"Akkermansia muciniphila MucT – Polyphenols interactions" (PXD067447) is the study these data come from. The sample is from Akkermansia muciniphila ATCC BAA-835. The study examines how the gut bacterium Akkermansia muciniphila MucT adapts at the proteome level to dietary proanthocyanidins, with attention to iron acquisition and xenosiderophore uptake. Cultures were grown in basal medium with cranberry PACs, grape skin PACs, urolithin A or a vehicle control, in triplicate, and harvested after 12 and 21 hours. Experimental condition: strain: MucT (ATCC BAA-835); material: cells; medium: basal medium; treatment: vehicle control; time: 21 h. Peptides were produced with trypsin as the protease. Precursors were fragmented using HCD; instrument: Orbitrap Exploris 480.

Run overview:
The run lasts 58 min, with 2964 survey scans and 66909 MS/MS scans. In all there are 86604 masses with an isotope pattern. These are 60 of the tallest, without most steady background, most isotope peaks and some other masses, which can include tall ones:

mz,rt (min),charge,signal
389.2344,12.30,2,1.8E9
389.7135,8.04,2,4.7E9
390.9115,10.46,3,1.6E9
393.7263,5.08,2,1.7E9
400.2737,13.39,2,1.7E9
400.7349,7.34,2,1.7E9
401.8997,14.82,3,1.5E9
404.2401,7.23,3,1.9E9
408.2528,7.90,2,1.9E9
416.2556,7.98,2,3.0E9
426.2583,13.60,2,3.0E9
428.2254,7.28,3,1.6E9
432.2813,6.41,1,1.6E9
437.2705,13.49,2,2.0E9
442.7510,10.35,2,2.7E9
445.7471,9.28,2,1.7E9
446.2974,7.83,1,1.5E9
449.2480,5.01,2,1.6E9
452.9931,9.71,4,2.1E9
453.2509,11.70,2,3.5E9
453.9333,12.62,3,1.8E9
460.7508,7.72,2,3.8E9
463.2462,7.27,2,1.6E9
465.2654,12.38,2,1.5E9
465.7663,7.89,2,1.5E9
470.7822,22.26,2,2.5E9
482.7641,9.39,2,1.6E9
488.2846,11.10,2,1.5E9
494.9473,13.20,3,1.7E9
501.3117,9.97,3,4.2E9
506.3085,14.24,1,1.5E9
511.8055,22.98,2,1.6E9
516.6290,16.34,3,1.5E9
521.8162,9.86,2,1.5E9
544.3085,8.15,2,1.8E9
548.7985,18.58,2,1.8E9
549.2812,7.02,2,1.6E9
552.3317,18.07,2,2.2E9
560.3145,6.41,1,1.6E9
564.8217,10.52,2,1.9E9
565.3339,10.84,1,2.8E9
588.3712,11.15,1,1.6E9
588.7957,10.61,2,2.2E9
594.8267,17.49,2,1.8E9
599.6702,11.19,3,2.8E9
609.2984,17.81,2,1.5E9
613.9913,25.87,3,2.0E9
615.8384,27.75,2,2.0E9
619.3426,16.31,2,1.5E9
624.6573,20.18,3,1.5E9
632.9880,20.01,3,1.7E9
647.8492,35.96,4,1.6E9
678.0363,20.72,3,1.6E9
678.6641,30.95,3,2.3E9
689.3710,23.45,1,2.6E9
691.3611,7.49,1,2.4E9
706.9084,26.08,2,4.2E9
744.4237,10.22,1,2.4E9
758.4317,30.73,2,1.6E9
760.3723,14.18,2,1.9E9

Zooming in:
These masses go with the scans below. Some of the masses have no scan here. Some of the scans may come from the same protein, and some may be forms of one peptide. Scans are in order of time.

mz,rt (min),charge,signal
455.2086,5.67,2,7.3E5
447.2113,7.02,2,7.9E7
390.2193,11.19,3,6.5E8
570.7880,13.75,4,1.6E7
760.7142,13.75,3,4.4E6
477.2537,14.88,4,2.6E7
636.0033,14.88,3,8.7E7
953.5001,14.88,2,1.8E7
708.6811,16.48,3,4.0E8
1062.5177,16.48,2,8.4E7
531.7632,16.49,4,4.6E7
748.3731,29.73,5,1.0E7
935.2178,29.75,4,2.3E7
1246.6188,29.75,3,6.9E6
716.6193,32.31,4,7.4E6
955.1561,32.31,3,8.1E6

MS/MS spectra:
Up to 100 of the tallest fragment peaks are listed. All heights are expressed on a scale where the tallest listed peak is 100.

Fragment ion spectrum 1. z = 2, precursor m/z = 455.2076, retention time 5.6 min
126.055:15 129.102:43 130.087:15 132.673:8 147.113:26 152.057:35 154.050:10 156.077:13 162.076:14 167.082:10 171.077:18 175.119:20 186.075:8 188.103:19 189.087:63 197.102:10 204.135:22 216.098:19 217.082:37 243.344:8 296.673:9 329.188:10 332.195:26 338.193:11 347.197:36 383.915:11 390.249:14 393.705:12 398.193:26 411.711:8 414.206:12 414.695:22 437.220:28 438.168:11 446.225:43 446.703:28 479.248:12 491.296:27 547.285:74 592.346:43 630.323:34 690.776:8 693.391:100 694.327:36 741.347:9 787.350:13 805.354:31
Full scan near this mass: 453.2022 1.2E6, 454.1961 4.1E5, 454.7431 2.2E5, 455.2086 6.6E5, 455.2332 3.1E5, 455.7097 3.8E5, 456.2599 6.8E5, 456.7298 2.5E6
Fragment ions:
  129.102 y1-H2O
  130.087 y1-NH3
  147.113 y1
  188.103 a2
  204.135 y2
  216.098 b2
  332.195 y4
  398.193 y8^2+
  446.703 precursor-NH3^2+
  547.285 y6
  630.323 y7-CH4SO
  694.327 y7
Ranking:
  NTM[+15.9949]SQGAGK, 99%
Source protein: Tetratricopeptide TPR_2 repeat protein (Amuc_0544, B2UP12)

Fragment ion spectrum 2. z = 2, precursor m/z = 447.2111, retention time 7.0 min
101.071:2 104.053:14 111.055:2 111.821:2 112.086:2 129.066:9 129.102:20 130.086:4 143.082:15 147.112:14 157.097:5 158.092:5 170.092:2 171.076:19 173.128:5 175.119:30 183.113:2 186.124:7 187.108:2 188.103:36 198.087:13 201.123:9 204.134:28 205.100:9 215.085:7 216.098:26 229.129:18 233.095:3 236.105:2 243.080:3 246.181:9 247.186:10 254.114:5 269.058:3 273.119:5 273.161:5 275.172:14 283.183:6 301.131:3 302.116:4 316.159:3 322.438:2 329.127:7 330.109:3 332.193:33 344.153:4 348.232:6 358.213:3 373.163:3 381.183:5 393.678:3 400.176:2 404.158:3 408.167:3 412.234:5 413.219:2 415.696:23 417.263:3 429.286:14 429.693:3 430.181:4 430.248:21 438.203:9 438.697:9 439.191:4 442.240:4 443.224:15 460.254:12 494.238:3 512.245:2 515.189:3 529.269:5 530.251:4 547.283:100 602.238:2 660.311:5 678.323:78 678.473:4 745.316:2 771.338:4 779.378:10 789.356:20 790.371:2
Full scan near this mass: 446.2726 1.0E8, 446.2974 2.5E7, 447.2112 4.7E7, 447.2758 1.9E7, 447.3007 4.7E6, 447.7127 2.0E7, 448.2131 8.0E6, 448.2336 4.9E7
Relative to scan 1, the neutral mass is about 15.99 Da lighter. Recurring here: that scan's b2, y1, y2, y4 and y6. Moved by the same mass: that scan's y7 to 678.323.
Fragment ions:
  101.071 Q immonium
  104.053 M immonium
  129.066 internal GA
  129.102 y1-H2O
  130.086 y1-NH3
  147.112 y1
  186.124 y2-H2O
  187.108 y2-NH3
  188.103 a2
  198.087 b2-H2O
  204.134 y2
  205.100 internal TM-CO
  215.085 internal TM-H2O
  216.098 b2
  233.095 internal TM
  273.119 internal SQG
  275.172 y3
  329.127 b3-H2O
  330.109 b3-NH3
  332.193 y4
  344.153 internal SQGA
  381.183 y8-H2O^2+
  404.158 internal MSQG
  438.203 precursor-H2O^2+
  438.697 precursor-NH3^2+
  443.224 y5-NH3
  460.254 y5
  529.269 y6-H2O
  547.283 y6
  660.311 y7-H2O
  678.323 y7
  779.378 y8
Ranking:
  NTMSQGAGK, 99%
Source protein: Tetratricopeptide TPR_2 repeat protein (Amuc_0544, B2UP12)

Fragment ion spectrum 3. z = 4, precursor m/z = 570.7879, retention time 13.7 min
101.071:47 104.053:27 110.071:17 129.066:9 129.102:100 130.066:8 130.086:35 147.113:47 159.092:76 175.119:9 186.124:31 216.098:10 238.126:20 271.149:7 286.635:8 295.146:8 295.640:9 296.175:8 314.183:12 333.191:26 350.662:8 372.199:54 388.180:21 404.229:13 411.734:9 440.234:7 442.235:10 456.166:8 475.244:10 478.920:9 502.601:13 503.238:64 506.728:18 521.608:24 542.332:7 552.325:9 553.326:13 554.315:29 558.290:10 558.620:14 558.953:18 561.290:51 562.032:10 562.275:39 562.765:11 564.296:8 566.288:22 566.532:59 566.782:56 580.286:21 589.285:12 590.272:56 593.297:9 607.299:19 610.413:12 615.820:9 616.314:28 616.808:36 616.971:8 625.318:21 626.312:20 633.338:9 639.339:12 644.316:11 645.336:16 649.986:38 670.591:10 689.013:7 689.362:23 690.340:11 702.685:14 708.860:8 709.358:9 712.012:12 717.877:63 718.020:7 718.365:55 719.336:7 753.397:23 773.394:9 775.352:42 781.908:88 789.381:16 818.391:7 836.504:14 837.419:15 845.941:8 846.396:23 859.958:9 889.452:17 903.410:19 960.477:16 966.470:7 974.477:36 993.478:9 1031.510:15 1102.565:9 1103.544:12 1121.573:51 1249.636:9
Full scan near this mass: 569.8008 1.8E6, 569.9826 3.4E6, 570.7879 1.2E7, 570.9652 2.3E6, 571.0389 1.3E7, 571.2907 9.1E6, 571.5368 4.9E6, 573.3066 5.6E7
Fragment ions:
  101.071 Q immonium
  104.053 M immonium
  129.066 internal GA
  129.102 y1-H2O
  130.086 y1-NH3
  147.113 y1
  159.092 W immonium
  186.124 internal GK
  216.098 internal NT
  271.149 b2
  286.635 b5-H2O^2+
  295.640 b5^2+
  314.183 internal GKQ
  333.191 y2
  350.662 b6-H2O^2+
  372.199 b3
  388.180 b7^2+
  404.229 y3
  411.734 y6^2+
  475.244 a4
  478.920 y12^3+
  502.601 y13^3+
  503.238 b4
  521.608 y14^3+
  561.290 y9^2+
  562.275 a5
  564.296 y15^3+
  566.288 precursor-H2O^4+
  566.532 precursor-NH3^4+
  566.782 precursor-NH3^4+ isotope
  580.286 b11^2+
  590.272 b5
  616.314 y10-H2O^2+
  616.808 y10-NH3^2+
  625.318 y10^2+
  626.312 b17^3+
  649.986 b18^3+
  689.362 y11^2+
  709.358 y12-NH3^2+
  712.012 b19^3+
  717.877 y12^2+
  753.397 y13^2+
  773.394 y14-NH3^2+
  775.352 b7
  781.908 y14^2+
  818.391 a8
  837.419 y15-NH3^2+
  845.941 y15^2+
  846.396 b8
  889.452 y16^2+
  903.410 b9
  974.477 b18^2+
  1031.510 b10
  1121.573 y9
  1249.636 y10
Ranking:
  RNTMSQGAGKQPSDRYVAWK, 99%
Source protein: Tetratricopeptide TPR_2 repeat protein (Amuc_0544, B2UP12)

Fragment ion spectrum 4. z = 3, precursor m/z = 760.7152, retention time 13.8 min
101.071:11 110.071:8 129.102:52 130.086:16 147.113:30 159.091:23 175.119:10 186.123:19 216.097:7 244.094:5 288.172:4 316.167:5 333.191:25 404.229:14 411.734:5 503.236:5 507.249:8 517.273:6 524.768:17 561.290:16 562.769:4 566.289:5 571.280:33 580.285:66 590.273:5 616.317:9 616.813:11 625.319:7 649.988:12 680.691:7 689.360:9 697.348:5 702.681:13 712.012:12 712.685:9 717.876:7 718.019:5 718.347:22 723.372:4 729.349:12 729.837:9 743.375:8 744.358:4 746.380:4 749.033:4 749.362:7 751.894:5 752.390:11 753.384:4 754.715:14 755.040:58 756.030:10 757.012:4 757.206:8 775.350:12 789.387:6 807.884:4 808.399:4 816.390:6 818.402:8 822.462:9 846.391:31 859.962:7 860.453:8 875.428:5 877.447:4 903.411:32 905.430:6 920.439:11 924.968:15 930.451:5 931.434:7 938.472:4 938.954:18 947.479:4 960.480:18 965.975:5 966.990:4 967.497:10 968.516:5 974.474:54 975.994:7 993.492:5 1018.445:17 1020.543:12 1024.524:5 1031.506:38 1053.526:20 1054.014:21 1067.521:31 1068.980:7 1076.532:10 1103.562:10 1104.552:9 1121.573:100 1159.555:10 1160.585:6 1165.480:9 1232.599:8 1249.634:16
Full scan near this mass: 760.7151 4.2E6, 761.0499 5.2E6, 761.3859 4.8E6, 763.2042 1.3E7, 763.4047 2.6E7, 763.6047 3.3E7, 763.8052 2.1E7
Same neutral mass as scan 3, in a different charge state and at about the same time. Shared peaks include that scan's y3, y6^2+, y9, y9^2+, y10, y10^2+, y11^2+ and y12^2+.
Fragment ions:
  101.071 Q immonium
  129.102 y1-H2O
  130.086 y1-NH3
  147.113 y1
  159.091 W immonium
  186.123 internal GK
  216.097 internal NT
  316.167 y2-NH3
  333.191 y2
  404.229 y3
  411.734 y6^2+
  503.236 b4
  507.249 b10-H2O^2+
  561.290 y9^2+
  571.280 b11-H2O^2+
  580.285 b11^2+
  590.273 b5
  616.317 y10-H2O^2+
  616.813 y10-NH3^2+
  625.319 y10^2+
  689.360 y11^2+
  717.876 y12^2+
  718.347 internal PSDRYV
  729.837 b14^2+
  754.715 precursor-H2O^3+
  755.040 precursor-NH3^3+
  775.350 b7
  807.884 b15^2+
  822.462 y6
  846.391 b8
  903.411 b9
  930.451 b17-NH3^2+
  938.954 b17^2+
  965.975 b18-NH3^2+
  974.474 b18^2+
  1024.524 y8
  1031.506 b10
  1054.014 y19-NH3^2+
  1067.521 b19^2+
  1103.562 y9-H2O
  1104.552 y9-NH3
  1121.573 y9
  1159.555 b11
  1232.599 y10-NH3
  1249.634 y10
Ranking:
  RNTMSQGAGKQPSDRYVAWK, 99%
Source protein: Tetratricopeptide TPR_2 repeat protein (Amuc_0544, B2UP12)

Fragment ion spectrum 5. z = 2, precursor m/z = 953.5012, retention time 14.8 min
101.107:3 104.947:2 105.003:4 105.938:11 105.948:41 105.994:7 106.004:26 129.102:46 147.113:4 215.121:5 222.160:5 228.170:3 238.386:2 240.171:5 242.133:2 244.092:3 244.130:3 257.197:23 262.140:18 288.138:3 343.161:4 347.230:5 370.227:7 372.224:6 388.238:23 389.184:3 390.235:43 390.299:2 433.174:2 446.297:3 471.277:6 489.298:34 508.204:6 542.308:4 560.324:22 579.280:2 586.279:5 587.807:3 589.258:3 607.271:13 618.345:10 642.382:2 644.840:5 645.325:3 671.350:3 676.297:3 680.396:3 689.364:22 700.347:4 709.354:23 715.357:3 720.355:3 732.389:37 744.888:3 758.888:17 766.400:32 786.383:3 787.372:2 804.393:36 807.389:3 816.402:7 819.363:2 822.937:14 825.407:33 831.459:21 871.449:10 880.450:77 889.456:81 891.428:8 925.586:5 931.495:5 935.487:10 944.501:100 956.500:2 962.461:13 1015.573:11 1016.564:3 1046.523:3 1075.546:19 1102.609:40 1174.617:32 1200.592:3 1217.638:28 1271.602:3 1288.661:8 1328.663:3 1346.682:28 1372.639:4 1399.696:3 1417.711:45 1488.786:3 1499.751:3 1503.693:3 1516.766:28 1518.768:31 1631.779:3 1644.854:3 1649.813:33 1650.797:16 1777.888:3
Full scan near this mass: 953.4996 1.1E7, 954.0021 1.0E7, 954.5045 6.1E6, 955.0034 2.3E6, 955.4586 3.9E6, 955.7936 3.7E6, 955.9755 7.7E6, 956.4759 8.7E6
Fragment ions:
  101.107 a1
  129.102 y1-H2O
  147.113 y1
  228.170 internal VK
  240.171 b2-NH3
  244.092 internal NE
  244.130 y2-H2O
  257.197 b2
  262.140 y2
  343.161 internal VNE
  370.227 b3-H2O
  372.224 y3-H2O
  388.238 b3
  390.235 y3
  433.174 internal MTAE
  471.277 b4-H2O
  489.298 y4
  542.308 b5-H2O
  560.324 b5
  587.807 b11^2+
  618.345 y5
  671.350 b6-H2O
  689.364 b6
  700.347 b13-H2O^2+
  709.354 b13^2+
  715.357 y6-NH3
  732.389 y6
  758.888 b14^2+
  786.383 b7-H2O
  787.372 b7-NH3
  804.393 b7
  816.402 y15-H2O^2+
  822.937 b15^2+
  825.407 y15^2+
  831.459 y7
  871.449 b16-H2O^2+
  880.450 b16^2+
  889.456 y16^2+
  891.428 b8
  944.501 precursor-H2O^2+
  962.461 b9
  1015.573 y9
  1075.546 b10
  1102.609 y10
  1174.617 b11
  1217.638 y11
  1288.661 b12
  1328.663 y12-H2O
  1346.682 y12
  1399.696 b13-H2O
  1417.711 b13
  1499.751 b14-NH3
  1516.766 b14
  1518.768 y14
  1631.779 y15-H2O
  1644.854 b15
  1649.813 y15
  1777.888 y16
Ranking:
  KKMTAEDSALVNEVKDK, 99%
Source protein: Tetratricopeptide TPR_2 repeat protein (Amuc_0544, B2UP12)

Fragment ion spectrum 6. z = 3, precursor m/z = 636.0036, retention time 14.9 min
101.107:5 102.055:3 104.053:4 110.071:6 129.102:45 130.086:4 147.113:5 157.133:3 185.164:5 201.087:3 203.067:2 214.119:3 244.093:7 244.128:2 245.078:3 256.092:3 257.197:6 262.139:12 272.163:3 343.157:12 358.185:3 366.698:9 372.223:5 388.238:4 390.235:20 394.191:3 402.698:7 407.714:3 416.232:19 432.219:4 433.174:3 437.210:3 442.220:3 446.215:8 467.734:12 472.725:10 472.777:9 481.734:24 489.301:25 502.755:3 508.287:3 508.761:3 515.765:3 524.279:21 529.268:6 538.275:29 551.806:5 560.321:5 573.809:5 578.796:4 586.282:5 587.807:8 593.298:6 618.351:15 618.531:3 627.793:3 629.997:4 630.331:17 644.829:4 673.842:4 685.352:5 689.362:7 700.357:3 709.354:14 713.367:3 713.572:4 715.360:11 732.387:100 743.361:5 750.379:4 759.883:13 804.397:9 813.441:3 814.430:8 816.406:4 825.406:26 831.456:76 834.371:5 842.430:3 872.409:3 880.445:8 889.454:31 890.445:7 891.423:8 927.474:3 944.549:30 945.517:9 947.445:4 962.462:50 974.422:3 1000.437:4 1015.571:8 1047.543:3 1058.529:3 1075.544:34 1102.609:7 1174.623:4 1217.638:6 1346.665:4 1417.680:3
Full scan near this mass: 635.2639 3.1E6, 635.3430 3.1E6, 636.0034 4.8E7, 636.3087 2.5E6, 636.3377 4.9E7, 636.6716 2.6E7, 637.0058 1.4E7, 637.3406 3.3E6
Same neutral mass as scan 5, at another charge and at about the same time. Recurring here: that scan's y6, y7, y9, y10, y11, y12, y15^2+ and y16^2+.
Fragment ions:
  101.107 a1
  102.055 E immonium
  104.053 M immonium
  129.102 b2^2+
  130.086 y1-NH3
  147.113 y1
  201.087 internal AE
  203.067 internal DS
  214.119 internal VN
  244.093 internal NE
  244.128 y2-H2O
  245.078 internal ED
  257.197 b2
  262.139 y2
  358.185 y6-NH3^2+
  366.698 y6^2+
  372.223 y3-H2O
  388.238 b3
  390.235 y3
  394.191 b7-NH3^2+
  402.698 b7^2+
  407.714 y7-NH3^2+
  416.232 y7^2+
  433.174 internal MTAE
  437.210 b8-H2O^2+
  446.215 b8^2+
  472.725 b9-H2O^2+
  472.777 y8^2+
  481.734 b9^2+
  489.301 y4
  508.287 y9^2+
  529.268 b10-H2O^2+
  538.275 b10^2+
  551.806 y10^2+
  560.321 b5
  578.796 b11-H2O^2+
  587.807 b11^2+
  618.351 y5
  629.997 precursor-H2O^3+
  630.331 precursor-NH3^3+
  644.829 b12^2+
  673.842 y12^2+
  689.362 b6
  700.357 b13-H2O^2+
  709.354 b13^2+
  715.360 y6-NH3
  732.387 y6
  750.379 b14-NH3^2+
  759.883 y14^2+
  804.397 b7
  813.441 y7-H2O
  814.430 y7-NH3
  816.406 y15-H2O^2+
  825.406 y15^2+
  831.456 y7
  880.445 b16^2+
  889.454 y16^2+
  891.423 b8
  944.549 y8
  962.462 b9
  1015.571 y9
  1047.543 a10
  1058.529 b10-NH3
  1075.544 b10
  1102.609 y10
  1174.623 b11
  1217.638 y11
  1346.665 y12
  1417.680 b13
Ranking:
  KKMTAEDSALVNEVKDK, 99%
Source protein: Tetratricopeptide TPR_2 repeat protein (Amuc_0544, B2UP12)

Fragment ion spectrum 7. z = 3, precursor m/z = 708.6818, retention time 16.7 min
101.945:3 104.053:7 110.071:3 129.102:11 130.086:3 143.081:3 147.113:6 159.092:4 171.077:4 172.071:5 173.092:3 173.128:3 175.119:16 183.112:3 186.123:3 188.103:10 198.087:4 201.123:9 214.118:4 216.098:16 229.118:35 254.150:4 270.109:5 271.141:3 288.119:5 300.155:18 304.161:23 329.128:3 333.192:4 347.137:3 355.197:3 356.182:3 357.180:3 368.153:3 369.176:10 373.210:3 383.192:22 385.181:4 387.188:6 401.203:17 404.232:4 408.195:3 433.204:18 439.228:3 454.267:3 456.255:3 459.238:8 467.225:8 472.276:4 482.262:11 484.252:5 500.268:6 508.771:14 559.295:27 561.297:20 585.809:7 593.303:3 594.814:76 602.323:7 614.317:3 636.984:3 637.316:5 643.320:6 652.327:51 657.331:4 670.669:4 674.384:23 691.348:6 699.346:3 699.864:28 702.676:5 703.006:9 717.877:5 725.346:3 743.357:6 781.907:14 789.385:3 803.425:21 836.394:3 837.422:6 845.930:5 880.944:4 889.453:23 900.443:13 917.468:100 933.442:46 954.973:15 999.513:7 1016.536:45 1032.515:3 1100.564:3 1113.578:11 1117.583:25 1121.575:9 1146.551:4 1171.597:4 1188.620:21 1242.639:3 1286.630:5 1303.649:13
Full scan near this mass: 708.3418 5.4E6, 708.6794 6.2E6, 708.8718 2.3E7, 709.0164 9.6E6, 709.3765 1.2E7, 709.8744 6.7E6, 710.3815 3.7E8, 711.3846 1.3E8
Against scan 3, the neutral mass is about 156.10 Da lighter. Recurring here: that scan's y1, y2, y3, y9, y12^2+, y14^2+, y15^2+ and y16^2+. Shifted by that mass: scan 3's b3 to 216.098 (b2 here), b4 to 347.137 (b3 here).
Fragment ions:
  104.053 M immonium
  129.102 y1-H2O
  130.086 y1-NH3
  147.113 y1
  159.092 W immonium
  188.103 a2
  198.087 b2-H2O
  216.098 b2
  329.128 b3-H2O
  333.192 y2
  347.137 b3
  404.232 y3
  593.303 y16^3+
  636.984 y17^3+
  637.316 y17^3+ isotope
  670.669 y18^3+
  702.676 precursor-H2O^3+
  703.006 precursor-NH3^3+
  717.877 y12^2+
  781.907 y14^2+
  837.422 y15-NH3^2+
  845.930 y15^2+
  880.944 y16-NH3^2+
  889.453 y16^2+
  954.973 y17^2+
  1121.575 y9
Ranking:
  NTMSQGAGKQPSDRYVAWK, 99%
Source protein: Tetratricopeptide TPR_2 repeat protein (Amuc_0544, B2UP12)
Another precursor seems to contribute: IDATVNELKEER/2 at m/z 708.87, with y1 175.119, b2 229.118, b3 300.155, y2 304.161, b4 401.203, y3 433.204, b5 500.268, y4 561.297, b6 614.317, y5 674.384, b7 743.357, y6 803.425, y7 917.468, y8 1016.536, b10 1113.578, y9 1117.583, y10 1188.620, y11 1303.649

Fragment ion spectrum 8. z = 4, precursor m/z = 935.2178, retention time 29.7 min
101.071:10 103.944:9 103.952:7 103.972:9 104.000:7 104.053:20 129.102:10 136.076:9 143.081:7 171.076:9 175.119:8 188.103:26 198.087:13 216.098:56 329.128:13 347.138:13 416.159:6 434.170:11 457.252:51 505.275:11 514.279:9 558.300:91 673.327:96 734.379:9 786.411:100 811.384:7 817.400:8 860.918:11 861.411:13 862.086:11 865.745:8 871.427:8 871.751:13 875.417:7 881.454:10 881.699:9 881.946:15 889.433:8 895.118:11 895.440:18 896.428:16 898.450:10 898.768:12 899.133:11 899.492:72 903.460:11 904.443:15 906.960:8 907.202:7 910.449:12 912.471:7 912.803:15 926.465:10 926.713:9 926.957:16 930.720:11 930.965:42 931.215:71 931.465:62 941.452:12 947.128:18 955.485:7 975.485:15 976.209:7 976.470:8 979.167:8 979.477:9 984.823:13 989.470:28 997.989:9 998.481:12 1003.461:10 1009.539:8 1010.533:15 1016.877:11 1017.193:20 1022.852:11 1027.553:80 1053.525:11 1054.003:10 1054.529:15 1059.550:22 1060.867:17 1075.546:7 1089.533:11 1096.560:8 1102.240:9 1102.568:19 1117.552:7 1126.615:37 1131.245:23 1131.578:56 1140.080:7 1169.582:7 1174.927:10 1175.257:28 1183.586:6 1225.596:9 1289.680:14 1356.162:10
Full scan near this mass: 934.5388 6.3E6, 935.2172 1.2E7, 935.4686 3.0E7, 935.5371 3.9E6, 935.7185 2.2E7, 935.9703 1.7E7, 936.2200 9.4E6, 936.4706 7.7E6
Against scan 7, the neutral mass is about 1613.82 Da heavier. Recurring here: that scan's b2 and b3. Moved by the same mass, divided by the ion's charge: that scan's y16^3+ to 1131.245 (y31^3+ here), y17^3+ to 1174.927 (y32^3+ here).
Fragment ions:
  101.071 Q immonium
  104.053 M immonium
  136.076 Y immonium
  175.119 y1
  188.103 a2
  198.087 b2-H2O
  216.098 b2
  329.128 b3-H2O
  347.138 b3
  416.159 b4-H2O
  434.170 b4
  457.252 y4
  505.275 y9-H2O^2+
  514.279 y9^2+
  558.300 y5
  673.327 y6
  786.411 y7
  811.384 b15^2+
  860.918 b16^2+
  871.427 b24^3+
  875.417 b9
  896.428 b17^2+
  899.492 y8
  904.443 b25^3+
  912.471 y24^3+
  912.803 y24^3+ isotope
  930.720 precursor-H2O^4+
  930.965 precursor-NH3^4+
  931.215 precursor-NH3^4+ isotope
  931.465 precursor-NH3^4+ 2nd isotope
  947.128 b26^3+
  984.823 b27^3+
  989.470 b18^2+
  1003.461 b10
  1009.539 y18^2+
  1010.533 y9-NH3
  1016.877 y27^3+
  1027.553 y9
  1053.525 b19^2+
  1059.550 y29^3+
  1060.867 b29^3+
  1102.240 y30^3+
  1102.568 y30^3+ isotope
  1117.552 b21^2+
  1126.615 y10
  1131.245 y31^3+
  1131.578 y20-H2O^2+
  1174.927 y32^3+
  1175.257 y32^3+ isotope
  1289.680 y11
  1356.162 b25^2+
Ranking:
  NTMSQGAGKQPSDRYVAWKAGSQYVQLLDTPANR, 99%
Source protein: Tetratricopeptide TPR_2 repeat protein (Amuc_0544, B2UP12)

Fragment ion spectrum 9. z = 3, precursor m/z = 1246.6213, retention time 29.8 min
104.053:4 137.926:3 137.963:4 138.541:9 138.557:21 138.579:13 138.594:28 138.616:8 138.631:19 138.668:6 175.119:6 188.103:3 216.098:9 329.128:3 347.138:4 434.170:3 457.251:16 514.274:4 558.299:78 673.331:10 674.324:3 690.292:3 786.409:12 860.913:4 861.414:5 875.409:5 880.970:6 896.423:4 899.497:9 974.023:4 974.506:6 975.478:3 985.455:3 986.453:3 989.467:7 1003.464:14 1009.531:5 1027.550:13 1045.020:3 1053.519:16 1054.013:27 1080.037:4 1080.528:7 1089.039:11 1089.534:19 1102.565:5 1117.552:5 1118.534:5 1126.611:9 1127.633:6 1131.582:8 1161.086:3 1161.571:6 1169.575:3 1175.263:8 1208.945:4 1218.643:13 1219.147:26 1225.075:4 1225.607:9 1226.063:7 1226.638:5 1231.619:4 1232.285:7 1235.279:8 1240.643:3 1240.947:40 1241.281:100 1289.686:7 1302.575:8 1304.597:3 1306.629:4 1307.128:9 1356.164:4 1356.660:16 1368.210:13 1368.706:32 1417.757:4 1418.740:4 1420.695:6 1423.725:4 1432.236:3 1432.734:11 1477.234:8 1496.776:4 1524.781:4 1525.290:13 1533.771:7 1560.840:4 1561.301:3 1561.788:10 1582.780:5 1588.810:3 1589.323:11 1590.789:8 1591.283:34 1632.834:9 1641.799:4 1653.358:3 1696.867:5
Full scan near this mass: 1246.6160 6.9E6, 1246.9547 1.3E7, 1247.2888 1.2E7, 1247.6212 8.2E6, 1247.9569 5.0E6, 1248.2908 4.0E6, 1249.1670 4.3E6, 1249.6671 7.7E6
The same neutral mass as scan 8, in a different charge state and at about the same time. Shared peaks include that scan's y6, y7, y8, y9, y9^2+, y10, y11 and y18^2+.
Fragment ions:
  104.053 M immonium
  175.119 y1
  188.103 a2
  216.098 b2
  329.128 b3-H2O
  347.138 b3
  434.170 b4
  457.251 y4
  514.274 y9^2+
  558.299 y5
  673.331 y6
  690.292 b7
  786.409 y7
  860.913 b16^2+
  861.414 b16^2+ isotope
  875.409 b9
  880.970 y16^2+
  896.423 b17^2+
  899.497 y8
  974.023 y17^2+
  985.455 b10-H2O
  986.453 b10-NH3
  989.467 b18^2+
  1003.464 b10
  1009.531 y18^2+
  1027.550 y9
  1045.020 b19-NH3^2+
  1053.519 b19^2+
  1054.013 b19^2+ isotope
  1080.037 b20-H2O^2+
  1080.528 b20-NH3^2+
  1089.039 b20^2+
  1089.534 b20^2+ isotope
  1117.552 b21^2+
  1126.611 y10
  1131.582 y20-H2O^2+
  1218.643 y21^2+
  1219.147 y21^2+ isotope
  1225.075 b23^2+
  1240.947 precursor-NH3^3+
  1241.281 precursor-NH3^3+ isotope
  1289.686 y11
  1302.575 b13
  1306.629 b24^2+
  1307.128 b24^2+ isotope
  1356.164 b25^2+
  1368.210 y24^2+
  1368.706 y24^2+ isotope
  1417.757 y12
  1423.725 y25-NH3^2+
  1432.236 y25^2+
  1432.734 y25^2+ isotope
  1524.781 y27^2+
  1525.290 y27^2+ isotope
  1561.788 y14
  1588.810 y29^2+
  1589.323 y29^2+ isotope
  1590.789 b29^2+
  1632.834 y15
Ranking:
  NTMSQGAGKQPSDRYVAWKAGSQYVQLLDTPANR, 99%
Source protein: Tetratricopeptide TPR_2 repeat protein (Amuc_0544, B2UP12)

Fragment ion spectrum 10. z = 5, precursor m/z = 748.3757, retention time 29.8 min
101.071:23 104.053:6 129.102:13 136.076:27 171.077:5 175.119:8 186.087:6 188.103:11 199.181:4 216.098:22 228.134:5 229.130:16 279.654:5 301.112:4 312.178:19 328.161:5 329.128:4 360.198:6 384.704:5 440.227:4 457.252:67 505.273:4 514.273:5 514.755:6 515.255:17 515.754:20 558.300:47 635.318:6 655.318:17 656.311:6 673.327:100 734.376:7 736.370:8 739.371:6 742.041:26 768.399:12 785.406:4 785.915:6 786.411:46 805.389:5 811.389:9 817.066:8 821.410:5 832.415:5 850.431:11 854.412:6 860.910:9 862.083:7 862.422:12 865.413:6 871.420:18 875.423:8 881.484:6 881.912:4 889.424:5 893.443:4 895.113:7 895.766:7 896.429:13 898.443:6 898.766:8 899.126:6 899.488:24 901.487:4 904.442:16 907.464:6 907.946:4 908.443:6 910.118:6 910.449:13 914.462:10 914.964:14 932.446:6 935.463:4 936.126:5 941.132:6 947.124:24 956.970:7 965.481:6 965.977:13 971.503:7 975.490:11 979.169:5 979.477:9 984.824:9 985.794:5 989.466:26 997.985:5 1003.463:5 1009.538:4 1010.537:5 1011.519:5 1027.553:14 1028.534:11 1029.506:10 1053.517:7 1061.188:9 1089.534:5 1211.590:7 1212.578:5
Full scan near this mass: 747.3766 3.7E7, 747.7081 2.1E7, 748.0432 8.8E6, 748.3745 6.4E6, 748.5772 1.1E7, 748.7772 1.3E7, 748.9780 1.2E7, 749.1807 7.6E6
Same neutral mass as scan 8, in a different charge state and at about the same time. Shared peaks include scan 8's y4, y5, y6, y7, y8, y9, y9^2+ and y18^2+.
Fragment ions:
  101.071 Q immonium
  104.053 M immonium
  136.076 Y immonium
  175.119 y1
  186.087 internal QG
  188.103 a2
  216.098 b2
  228.134 internal VQ
  229.130 y4^2+
  279.654 y5^2+
  328.161 y6-H2O^2+
  329.128 b3-H2O
  360.198 y3
  384.704 y7-H2O^2+
  440.227 y4-NH3
  457.252 y4
  505.273 y9-H2O^2+
  514.273 y9^2+
  558.300 y5
  655.318 y6-H2O
  673.327 y6
  768.399 y7-H2O
  786.411 y7
  817.066 b23^3+
  860.910 b16^2+
  871.420 b24^3+
  881.484 y8-H2O
  896.429 b17^2+
  899.488 y8
  904.442 b25^3+
  947.124 b26^3+
  965.481 y17-NH3^2+
  965.977 y17-NH3^2+ isotope
  984.824 b27^3+
  989.466 b18^2+
  1003.463 b10
  1009.538 y18^2+
  1010.537 y9-NH3
  1027.553 y9
  1053.517 b19^2+
Ranking:
  NTMSQGAGKQPSDRYVAWKAGSQYVQLLDTPANR, 99%
Source protein: Tetratricopeptide TPR_2 repeat protein (Amuc_0544, B2UP12)

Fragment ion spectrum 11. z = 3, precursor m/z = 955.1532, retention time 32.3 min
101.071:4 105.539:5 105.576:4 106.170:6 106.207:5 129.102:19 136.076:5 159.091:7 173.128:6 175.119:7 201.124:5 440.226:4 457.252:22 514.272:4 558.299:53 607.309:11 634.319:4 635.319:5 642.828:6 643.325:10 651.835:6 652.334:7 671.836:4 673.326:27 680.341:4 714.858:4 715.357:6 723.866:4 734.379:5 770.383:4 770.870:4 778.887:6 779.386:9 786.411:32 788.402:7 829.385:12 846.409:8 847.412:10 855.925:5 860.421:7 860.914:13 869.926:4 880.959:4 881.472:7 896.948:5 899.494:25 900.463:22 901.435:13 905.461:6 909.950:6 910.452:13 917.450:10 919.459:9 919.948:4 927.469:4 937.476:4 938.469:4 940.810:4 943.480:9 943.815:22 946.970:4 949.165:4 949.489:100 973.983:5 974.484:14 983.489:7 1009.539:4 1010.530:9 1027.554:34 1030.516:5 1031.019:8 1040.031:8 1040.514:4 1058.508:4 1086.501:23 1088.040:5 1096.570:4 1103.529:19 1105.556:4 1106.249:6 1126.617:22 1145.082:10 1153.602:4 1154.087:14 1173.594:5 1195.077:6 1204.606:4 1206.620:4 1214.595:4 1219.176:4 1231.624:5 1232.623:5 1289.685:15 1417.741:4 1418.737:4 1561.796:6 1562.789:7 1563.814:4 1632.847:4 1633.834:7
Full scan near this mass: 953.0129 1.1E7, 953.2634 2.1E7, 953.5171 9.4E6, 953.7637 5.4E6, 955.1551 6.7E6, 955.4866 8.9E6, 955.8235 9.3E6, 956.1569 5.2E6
Compared with scan 9, the neutral mass is about 874.40 Da lighter. Shared peaks include scan 9's y9, y10, y11, y12, y14, y15, y16^2+ and y18^2+. Moved by the same mass, divided by the ion's charge: that scan's b20^2+ to 651.835 (b11^2+ here), b21^2+ to 680.341 (b12^2+ here).
Fragment ions:
  101.071 a1
  136.076 Y immonium
  159.091 W immonium
  175.119 y1
  440.226 y4-NH3
  457.252 y4
  558.299 y5
  607.309 b10-H2O^2+
  642.828 b11-H2O^2+
  643.325 b11-NH3^2+
  651.835 b11^2+
  652.334 b11^2+ isotope
  671.836 b12-NH3^2+
  673.326 y6
  680.341 b12^2+
  714.858 b13-H2O^2+
  723.866 b13^2+
  778.887 b14-H2O^2+
  779.386 b14-NH3^2+
  786.411 y7
  829.385 b7-NH3
  846.409 b7
  860.421 b15-H2O^2+
  860.914 b15-NH3^2+
  880.959 y16^2+
  899.494 y8
  909.950 b16-H2O^2+
  910.452 b16-NH3^2+
  917.450 b8
  949.489 precursor-NH3^3+
  973.983 b17-H2O^2+
  974.484 b17-NH3^2+
  1009.539 y18^2+
  1010.530 y9-NH3
  1027.554 y9
  1030.516 b18-H2O^2+
  1031.019 b18-NH3^2+
  1086.501 b9-NH3
  1103.529 b9
  1126.617 y10
  1145.082 b20-NH3^2+
  1214.595 b10-NH3
  1231.624 b10
  1232.623 b10 isotope
  1289.685 y11
  1417.741 y12
  1418.737 y12 isotope
  1561.796 y14
  1562.789 y14 isotope
  1632.847 y15
Ranking:
  QPSDRYVAWKAGSQYVQLLDTPANR, 99%
Source protein: Tetratricopeptide TPR_2 repeat protein (Amuc_0544, B2UP12)

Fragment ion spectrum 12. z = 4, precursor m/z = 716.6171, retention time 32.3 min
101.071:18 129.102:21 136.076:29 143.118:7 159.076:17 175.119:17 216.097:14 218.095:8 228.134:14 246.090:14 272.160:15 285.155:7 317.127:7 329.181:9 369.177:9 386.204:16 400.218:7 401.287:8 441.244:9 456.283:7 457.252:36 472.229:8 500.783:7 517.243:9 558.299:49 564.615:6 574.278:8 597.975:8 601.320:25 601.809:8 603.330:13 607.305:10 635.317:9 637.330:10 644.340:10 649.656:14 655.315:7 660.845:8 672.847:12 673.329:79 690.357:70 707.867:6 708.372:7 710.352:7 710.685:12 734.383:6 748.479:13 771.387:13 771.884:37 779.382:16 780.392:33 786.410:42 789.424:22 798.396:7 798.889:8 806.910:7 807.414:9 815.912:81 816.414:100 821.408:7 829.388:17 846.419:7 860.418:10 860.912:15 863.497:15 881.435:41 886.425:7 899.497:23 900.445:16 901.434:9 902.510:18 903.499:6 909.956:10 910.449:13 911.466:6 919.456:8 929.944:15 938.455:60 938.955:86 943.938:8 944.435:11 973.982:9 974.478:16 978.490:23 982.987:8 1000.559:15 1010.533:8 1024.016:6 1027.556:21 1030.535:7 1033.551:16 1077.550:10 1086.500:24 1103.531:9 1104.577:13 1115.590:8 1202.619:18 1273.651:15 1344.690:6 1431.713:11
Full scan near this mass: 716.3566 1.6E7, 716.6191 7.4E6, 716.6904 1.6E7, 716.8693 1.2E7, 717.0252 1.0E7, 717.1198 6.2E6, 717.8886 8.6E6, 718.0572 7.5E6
The same neutral mass as scan 11, in a different charge state and at about the same time. Recurring here: scan 11's b9, y1, y4, y5, y6, y7, y8 and y9.
Fragment ions:
  101.071 a1
  136.076 Y immonium
  175.119 y1
  216.097 internal AGS
  285.155 a3
  441.244 y8-H2O^2+
  457.252 y4
  558.299 y5
  607.305 b10-H2O^2+
  655.315 y6-H2O
  673.329 y6
  779.382 b14-NH3^2+
  786.410 y7
  829.388 b7-NH3
  846.419 b7
  860.418 b15-H2O^2+
  860.912 b15-NH3^2+
  899.497 y8
  909.956 b16-H2O^2+
  910.449 b16-NH3^2+
  973.982 b17-H2O^2+
  974.478 b17-NH3^2+
  982.987 b17^2+
  1010.533 y9-NH3
  1027.556 y9
  1030.535 b18-H2O^2+
  1086.500 b9-NH3
  1103.531 b9
Ranking:
  QPSDRYVAWKAGSQYVQLLDTPANR, 90%
Source protein: Tetratricopeptide TPR_2 repeat protein (Amuc_0544, B2UP12)
Another precursor seems to contribute: TGINMAQSAASDHDFTVLIR/3 at m/z 716.36, with b2 159.076, b3 272.160, b4 386.204, y3 401.287, b5 517.243, y7 863.497, y8 1000.559, y9 1115.590, y10 1202.619, y11 1273.651, y12 1344.690

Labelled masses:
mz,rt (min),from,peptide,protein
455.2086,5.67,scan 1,NTM[+15.9949]SQGAGK,Tetratricopeptide TPR_2 repeat protein (B2UP12)
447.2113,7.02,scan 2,NTMSQGAGK,Tetratricopeptide TPR_2 repeat protein (B2UP12)
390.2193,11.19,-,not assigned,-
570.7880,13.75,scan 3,RNTMSQGAGKQPSDRYVAWK,Tetratricopeptide TPR_2 repeat protein (B2UP12)
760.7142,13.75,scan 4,RNTMSQGAGKQPSDRYVAWK,Tetratricopeptide TPR_2 repeat protein (B2UP12)
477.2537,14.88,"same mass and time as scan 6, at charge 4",KKMTAEDSALVNEVKDK,Tetratricopeptide TPR_2 repeat protein (B2UP12)
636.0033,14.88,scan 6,KKMTAEDSALVNEVKDK,Tetratricopeptide TPR_2 repeat protein (B2UP12)
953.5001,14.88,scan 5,KKMTAEDSALVNEVKDK,Tetratricopeptide TPR_2 repeat protein (B2UP12)
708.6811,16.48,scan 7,NTMSQGAGKQPSDRYVAWK,Tetratricopeptide TPR_2 repeat protein (B2UP12)
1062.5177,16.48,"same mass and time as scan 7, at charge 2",NTMSQGAGKQPSDRYVAWK,Tetratricopeptide TPR_2 repeat protein (B2UP12)
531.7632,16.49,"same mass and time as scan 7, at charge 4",NTMSQGAGKQPSDRYVAWK,Tetratricopeptide TPR_2 repeat protein (B2UP12)
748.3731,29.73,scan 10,NTMSQGAGKQPSDRYVAWKAGSQYVQLLDTPANR,Tetratricopeptide TPR_2 repeat protein (B2UP12)
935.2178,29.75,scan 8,NTMSQGAGKQPSDRYVAWKAGSQYVQLLDTPANR,Tetratricopeptide TPR_2 repeat protein (B2UP12)
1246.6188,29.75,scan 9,NTMSQGAGKQPSDRYVAWKAGSQYVQLLDTPANR,Tetratricopeptide TPR_2 repeat protein (B2UP12)
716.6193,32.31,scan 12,QPSDRYVAWKAGSQYVQLLDTPANR,Tetratricopeptide TPR_2 repeat protein (B2UP12)
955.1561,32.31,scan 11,QPSDRYVAWKAGSQYVQLLDTPANR,Tetratricopeptide TPR_2 repeat protein (B2UP12)

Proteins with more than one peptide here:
- Scans 1, 2, 3, 4, 5, 6, 7, 8, 9, 10, 11 and 12: 6 peptides of Tetratricopeptide TPR_2 repeat protein (Amuc_0544, B2UP12). These scans cover residues 995-1046 of its 1077 residues.